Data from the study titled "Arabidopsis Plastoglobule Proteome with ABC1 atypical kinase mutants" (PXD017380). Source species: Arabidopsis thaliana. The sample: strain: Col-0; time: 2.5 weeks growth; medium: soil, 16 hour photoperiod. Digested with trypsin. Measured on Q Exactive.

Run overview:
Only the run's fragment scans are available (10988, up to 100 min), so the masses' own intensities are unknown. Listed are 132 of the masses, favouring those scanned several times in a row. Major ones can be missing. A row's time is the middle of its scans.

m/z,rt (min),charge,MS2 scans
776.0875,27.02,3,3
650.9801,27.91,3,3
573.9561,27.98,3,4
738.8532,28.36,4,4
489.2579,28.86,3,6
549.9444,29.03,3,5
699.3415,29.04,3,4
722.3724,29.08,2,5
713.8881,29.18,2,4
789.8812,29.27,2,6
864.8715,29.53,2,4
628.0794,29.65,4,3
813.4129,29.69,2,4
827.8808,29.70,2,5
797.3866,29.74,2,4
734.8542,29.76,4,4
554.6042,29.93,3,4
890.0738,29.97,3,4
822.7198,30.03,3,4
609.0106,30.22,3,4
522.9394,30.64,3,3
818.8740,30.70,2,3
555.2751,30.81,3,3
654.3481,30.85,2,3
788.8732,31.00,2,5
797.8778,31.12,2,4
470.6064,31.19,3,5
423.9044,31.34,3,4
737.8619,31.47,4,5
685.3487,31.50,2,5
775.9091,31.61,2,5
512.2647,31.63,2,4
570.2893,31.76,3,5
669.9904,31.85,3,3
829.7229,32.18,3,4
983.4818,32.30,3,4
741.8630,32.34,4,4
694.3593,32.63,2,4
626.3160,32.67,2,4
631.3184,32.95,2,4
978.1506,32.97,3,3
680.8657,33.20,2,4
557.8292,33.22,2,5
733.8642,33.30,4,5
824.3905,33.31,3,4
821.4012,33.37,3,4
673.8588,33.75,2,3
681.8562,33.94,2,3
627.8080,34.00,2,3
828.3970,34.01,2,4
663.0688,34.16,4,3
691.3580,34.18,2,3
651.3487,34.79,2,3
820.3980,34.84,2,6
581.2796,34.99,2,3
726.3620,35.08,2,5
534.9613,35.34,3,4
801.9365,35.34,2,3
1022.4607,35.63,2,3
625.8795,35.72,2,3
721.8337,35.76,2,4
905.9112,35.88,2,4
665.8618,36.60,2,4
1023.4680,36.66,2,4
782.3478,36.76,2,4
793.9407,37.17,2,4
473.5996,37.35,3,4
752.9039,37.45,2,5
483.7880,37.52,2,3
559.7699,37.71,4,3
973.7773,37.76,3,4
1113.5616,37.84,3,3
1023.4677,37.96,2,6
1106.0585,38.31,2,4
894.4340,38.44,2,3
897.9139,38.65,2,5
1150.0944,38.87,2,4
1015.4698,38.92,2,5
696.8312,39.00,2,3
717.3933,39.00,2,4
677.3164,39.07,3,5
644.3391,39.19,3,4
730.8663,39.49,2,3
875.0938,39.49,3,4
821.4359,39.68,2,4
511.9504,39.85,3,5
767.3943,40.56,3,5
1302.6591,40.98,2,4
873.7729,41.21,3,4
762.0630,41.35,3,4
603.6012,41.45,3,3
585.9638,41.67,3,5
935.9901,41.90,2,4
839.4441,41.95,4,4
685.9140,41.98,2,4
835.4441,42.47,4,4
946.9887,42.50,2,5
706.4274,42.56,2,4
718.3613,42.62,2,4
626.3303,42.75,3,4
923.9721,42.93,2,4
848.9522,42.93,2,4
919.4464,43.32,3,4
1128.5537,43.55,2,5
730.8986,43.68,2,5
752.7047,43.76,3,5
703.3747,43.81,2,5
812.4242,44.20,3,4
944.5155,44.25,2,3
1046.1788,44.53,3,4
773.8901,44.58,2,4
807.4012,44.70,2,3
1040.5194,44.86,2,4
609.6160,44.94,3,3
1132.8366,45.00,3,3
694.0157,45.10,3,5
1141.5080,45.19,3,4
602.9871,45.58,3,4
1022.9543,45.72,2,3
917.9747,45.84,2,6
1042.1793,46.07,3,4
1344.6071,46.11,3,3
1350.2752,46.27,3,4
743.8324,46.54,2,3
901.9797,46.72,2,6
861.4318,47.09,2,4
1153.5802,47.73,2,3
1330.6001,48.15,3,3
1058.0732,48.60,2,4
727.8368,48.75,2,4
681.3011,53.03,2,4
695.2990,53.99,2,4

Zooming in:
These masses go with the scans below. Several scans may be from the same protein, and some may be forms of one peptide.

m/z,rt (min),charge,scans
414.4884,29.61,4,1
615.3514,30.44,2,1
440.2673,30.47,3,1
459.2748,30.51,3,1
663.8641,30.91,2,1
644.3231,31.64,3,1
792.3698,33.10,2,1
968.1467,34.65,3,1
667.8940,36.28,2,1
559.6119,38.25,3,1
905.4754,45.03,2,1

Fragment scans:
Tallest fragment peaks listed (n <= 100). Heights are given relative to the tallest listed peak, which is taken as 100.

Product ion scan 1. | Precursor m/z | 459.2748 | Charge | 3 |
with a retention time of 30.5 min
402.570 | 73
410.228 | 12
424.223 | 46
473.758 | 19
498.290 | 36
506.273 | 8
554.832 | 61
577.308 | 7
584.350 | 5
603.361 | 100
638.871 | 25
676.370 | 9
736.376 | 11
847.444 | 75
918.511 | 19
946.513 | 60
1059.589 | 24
Likeliest peptide: VAPLTH[Carbamidomethyl]AVGNVLK
Posterior probability: 0.30
Ions assigned: y9++ = 498.290; internal PLTH[Carbamidomethyl] = 506.273; y10++ = 554.832; y11++ = 603.361; y12++ = 638.871; b6 = 676.370

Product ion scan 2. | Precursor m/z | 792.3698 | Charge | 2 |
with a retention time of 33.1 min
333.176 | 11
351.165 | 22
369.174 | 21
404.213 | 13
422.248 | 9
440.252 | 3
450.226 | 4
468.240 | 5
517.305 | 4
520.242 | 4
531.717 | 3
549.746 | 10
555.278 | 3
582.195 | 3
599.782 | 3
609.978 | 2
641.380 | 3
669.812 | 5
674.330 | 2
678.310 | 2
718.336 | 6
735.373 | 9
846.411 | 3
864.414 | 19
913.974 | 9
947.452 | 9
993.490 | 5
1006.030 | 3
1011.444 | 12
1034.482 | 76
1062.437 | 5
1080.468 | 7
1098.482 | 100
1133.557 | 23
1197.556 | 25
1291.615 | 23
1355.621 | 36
Likeliest peptide: EVGTVSM[Oxidation]EW[Dioxidation]LAGEK
Posterior probability: 0.90
Ions assigned: y3 = 333.176; b4-H2O = 369.174; y4 = 404.213; b5-H2O = 468.240; y5 = 517.305; y9++ = 549.746; b6-H2O = 555.278; y12++ = 678.310; y6-NH3 = 718.336; y6 = 735.373; y7-H2O = 846.411; y7 = 864.414; y8-CH4SO = 947.452; y8 = 1011.444; y9-CH4SO = 1034.482; y9-H2O = 1080.468; y9 = 1098.482; y10-CH4SO = 1133.557; y10 = 1197.556; y12-CH4SO = 1291.615; y12 = 1355.621

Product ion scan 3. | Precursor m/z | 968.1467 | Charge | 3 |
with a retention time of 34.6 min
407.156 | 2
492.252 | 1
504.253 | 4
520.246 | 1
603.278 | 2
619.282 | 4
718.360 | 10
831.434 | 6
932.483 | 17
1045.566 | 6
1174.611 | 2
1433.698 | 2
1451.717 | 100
Likeliest peptide: ELYMALEKGSDTLLDTTDAVGRFSNR
Posterior probability: 0.35
Competing matches: TIIC[Carbamidomethyl]DESLRSLFPLESINM[Oxidation]FQMNK, 0.25
Another sequence also explains some of the peaks.
Ions assigned, taking the likeliest candidate: b11++ = 619.282; y22-H2O++ = 1174.611; b13-H2O = 1433.698; b13 = 1451.717

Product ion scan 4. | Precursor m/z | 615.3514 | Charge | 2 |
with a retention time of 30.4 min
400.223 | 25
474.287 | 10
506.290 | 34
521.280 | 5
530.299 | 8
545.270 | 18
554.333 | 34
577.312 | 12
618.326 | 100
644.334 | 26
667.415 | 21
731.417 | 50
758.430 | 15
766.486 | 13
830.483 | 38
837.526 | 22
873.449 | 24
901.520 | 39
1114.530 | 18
Likeliest peptide: VTQAVLPNM[Oxidation]LK
Posterior probability: 0.99
Ions assigned: b4 = 400.223; y4 = 521.280; y5-CH4SO = 554.333; y5 = 618.326; y6-CH4SO = 667.415; y6 = 731.417; y7-CH4SO = 766.486; y7 = 830.483; y8-CH4SO = 837.526; y8 = 901.520

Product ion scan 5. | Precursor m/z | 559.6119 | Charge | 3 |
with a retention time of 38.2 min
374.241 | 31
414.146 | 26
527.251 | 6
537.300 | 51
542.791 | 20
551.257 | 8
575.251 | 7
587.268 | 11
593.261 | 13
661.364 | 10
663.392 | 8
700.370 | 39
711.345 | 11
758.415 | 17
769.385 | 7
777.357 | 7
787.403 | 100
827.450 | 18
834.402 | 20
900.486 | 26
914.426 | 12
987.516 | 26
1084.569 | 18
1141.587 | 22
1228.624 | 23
Likeliest peptide: AVDYSGPSLSYYINK
Posterior probability: 0.99
Ions assigned: y3 = 374.241; internal LSYY = 527.251; y4 = 537.300; y9++ = 542.791; b6-H2O = 575.251; b6 = 593.261; y5 = 700.370; y6-H2O = 769.385; y6 = 787.403; y7 = 900.486; y8 = 987.516; y9 = 1084.569; y10 = 1141.587; y11 = 1228.624

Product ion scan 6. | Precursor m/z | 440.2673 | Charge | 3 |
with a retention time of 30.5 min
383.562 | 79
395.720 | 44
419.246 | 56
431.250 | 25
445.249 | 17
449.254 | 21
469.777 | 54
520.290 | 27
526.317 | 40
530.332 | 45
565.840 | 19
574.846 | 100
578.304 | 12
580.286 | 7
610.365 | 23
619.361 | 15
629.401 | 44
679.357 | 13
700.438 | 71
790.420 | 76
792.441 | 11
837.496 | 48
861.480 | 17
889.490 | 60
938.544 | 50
Likeliest peptide: VAPLTHAVGNVLK
Posterior probability: 0.99
Ions assigned: internal PLTH = 449.254; y9++ = 469.777; internal PLTHA = 520.290; y10++ = 526.317; y5 = 530.332; y11-H2O++ = 565.840; y11++ = 574.846; y12++ = 610.365; b6 = 619.361; y6 = 629.401; y7 = 700.438; y8 = 837.496; y9 = 938.544

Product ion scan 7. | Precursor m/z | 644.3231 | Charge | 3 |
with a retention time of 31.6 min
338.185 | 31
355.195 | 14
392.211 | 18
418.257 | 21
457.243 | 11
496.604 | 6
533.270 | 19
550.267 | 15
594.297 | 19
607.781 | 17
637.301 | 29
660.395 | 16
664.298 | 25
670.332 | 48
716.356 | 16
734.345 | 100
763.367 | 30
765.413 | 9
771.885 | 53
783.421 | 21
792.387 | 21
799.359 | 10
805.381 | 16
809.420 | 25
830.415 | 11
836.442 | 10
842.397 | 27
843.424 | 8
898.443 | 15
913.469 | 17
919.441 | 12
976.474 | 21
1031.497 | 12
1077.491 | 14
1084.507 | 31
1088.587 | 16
Likeliest peptide: TVSTPPSIATGNAPSPDYR
Posterior probability: 0.99
Ions assigned: y2 = 338.185; y4 = 550.267; y5 = 637.301; b7 = 670.332; y6 = 734.345; y15-NH3++ = 763.367; b8-H2O = 765.413; y15++ = 771.885; b8 = 783.421; y7 = 805.381; b9-H2O = 836.442; y8 = 919.441; y10 = 1077.491

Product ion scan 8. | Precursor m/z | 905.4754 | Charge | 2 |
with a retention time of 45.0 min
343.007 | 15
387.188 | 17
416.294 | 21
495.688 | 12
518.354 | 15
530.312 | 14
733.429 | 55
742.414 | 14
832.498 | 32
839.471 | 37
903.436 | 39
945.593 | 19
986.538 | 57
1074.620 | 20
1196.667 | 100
Likeliest peptide: VTDATTM[Oxidation]EIVSMVLVGK
Posterior probability: 0.90
Ions assigned: b4 = 387.188; y4 = 416.294; y7 = 733.429; y8 = 832.498; y9 = 945.593; y10 = 1074.620

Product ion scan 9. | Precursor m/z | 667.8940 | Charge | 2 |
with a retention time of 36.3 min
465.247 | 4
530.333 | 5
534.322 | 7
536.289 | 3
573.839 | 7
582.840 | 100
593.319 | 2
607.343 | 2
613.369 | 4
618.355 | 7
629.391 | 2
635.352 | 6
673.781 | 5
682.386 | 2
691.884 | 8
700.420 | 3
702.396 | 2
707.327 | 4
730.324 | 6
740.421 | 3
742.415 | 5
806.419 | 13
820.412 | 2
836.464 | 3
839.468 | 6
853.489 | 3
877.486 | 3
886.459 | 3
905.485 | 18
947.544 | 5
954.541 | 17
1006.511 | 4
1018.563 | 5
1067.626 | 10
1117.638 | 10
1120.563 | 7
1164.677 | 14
Relative to scan 6, this peptide measures about 15.99 Da heavier. Recurring here: that scan's y5 and y6. Shifted by that mass, divided by the ion's charge: scan 6's b6 to 635.352, y8 to 853.489, y9 to 954.541, y10++ to 534.322, y11++ to 582.840.
Likeliest peptide: VAPLTH[Oxidation]AVGNVLK
Posterior probability: 0.90
Ions assigned: internal PLTH[Oxidation] = 465.247; y5 = 530.333; y10++ = 534.322; y11-H2O++ = 573.839; y11++ = 582.840; y12++ = 618.355; y6 = 629.391; b6 = 635.352; y8-NH3 = 836.464; y8 = 853.489; y9 = 954.541; y10 = 1067.626; y11 = 1164.677

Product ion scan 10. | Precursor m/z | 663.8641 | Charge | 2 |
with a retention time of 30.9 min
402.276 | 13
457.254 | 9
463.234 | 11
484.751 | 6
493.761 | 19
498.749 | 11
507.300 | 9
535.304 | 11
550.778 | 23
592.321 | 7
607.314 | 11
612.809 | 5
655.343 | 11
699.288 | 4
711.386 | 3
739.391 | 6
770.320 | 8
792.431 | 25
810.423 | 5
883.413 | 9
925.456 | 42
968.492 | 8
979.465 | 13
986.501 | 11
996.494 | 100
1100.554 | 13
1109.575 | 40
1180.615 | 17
Likeliest peptide: LLNH[Carbamidomethyl]GFADAIAK
Posterior probability: 0.90
Ions assigned: y4 = 402.276; b8++ = 463.234; y9-H2O++ = 484.751; y9++ = 493.761; b9++ = 498.749; b4 = 535.304; y10++ = 550.778; b5 = 592.321; y11++ = 607.314; prec-NH3++ = 655.343; b6 = 739.391; y8 = 792.431; b7 = 810.423; b8 = 925.456; y9-H2O = 968.492; b9-NH3 = 979.465; y9 = 986.501; b9 = 996.494; y10 = 1100.554; b10 = 1109.575; b11 = 1180.615

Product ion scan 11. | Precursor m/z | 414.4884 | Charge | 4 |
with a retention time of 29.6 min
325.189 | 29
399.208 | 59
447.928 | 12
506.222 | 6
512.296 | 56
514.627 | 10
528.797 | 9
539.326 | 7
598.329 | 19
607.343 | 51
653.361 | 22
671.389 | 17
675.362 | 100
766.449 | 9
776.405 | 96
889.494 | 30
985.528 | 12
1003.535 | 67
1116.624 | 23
Likeliest peptide: IAEKPLNLTYIHSR
Posterior probability: 0.99
Ions assigned: internal PLN = 325.189; y3 = 399.208; y11+++ = 447.928; y4 = 512.296; y13+++ = 514.627; b5 = 539.326; y10-H2O++ = 598.329; y10++ = 607.343; y11++ = 671.389; y5 = 675.362; b7 = 766.449; y6 = 776.405; y7 = 889.494; y8-H2O = 985.528; y8 = 1003.535; y9 = 1116.624

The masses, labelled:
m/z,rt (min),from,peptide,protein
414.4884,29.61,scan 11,IAEKPLNLTYIHSR,OEP24B
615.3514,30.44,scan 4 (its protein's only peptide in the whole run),VTQAVLPNM[Oxidation]LK,KCR1 (rests on one peptide)
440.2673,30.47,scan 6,VAPLTHAVGNVLK,TPT
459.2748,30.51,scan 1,VAPLTH[Carbamidomethyl]AVGNVLK (only a guess),"TPT, if the peptide is right"
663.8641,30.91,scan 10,LLNH[Carbamidomethyl]GFADAIAK,TPT
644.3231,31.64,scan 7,TVSTPPSIATGNAPSPDYR,NAGK
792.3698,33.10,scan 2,EVGTVSM[Oxidation]EW[Dioxidation]LAGEK,MPH1
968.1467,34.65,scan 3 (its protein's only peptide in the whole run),ELYMALEKGSDTLLDTTDAVGRFSNR (only a guess),"CCZ1A, if the peptide is right (rests on one peptide)"
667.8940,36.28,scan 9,VAPLTH[Oxidation]AVGNVLK,TPT
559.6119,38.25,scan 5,AVDYSGPSLSYYINK,MPH1
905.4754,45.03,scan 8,VTDATTM[Oxidation]EIVSMVLVGK,NAGK

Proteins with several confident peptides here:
- Scans 2 and 5: 2 peptides of Protein MAINTENANCE OF PSII UNDER HIGH LIGHT 1 (MPH1, Q9FL44). These scans cover residues 56-69 and 159-173 of its 235 residues.
- Scans 6, 9 and 10: 2 peptides of Triose phosphate/phosphate translocator TPT, chloroplastic (TPT, Q9ZSR7). These scans cover residues 305-316 and 347-359 of its 410 residues. Scan 1 may belong here too.
- Scans 7 and 8: 2 peptides of Acetylglutamate kinase, chloroplastic (NAGK, Q9SCL7). These scans cover residues 51-69 and 149-165 of its 347 residues.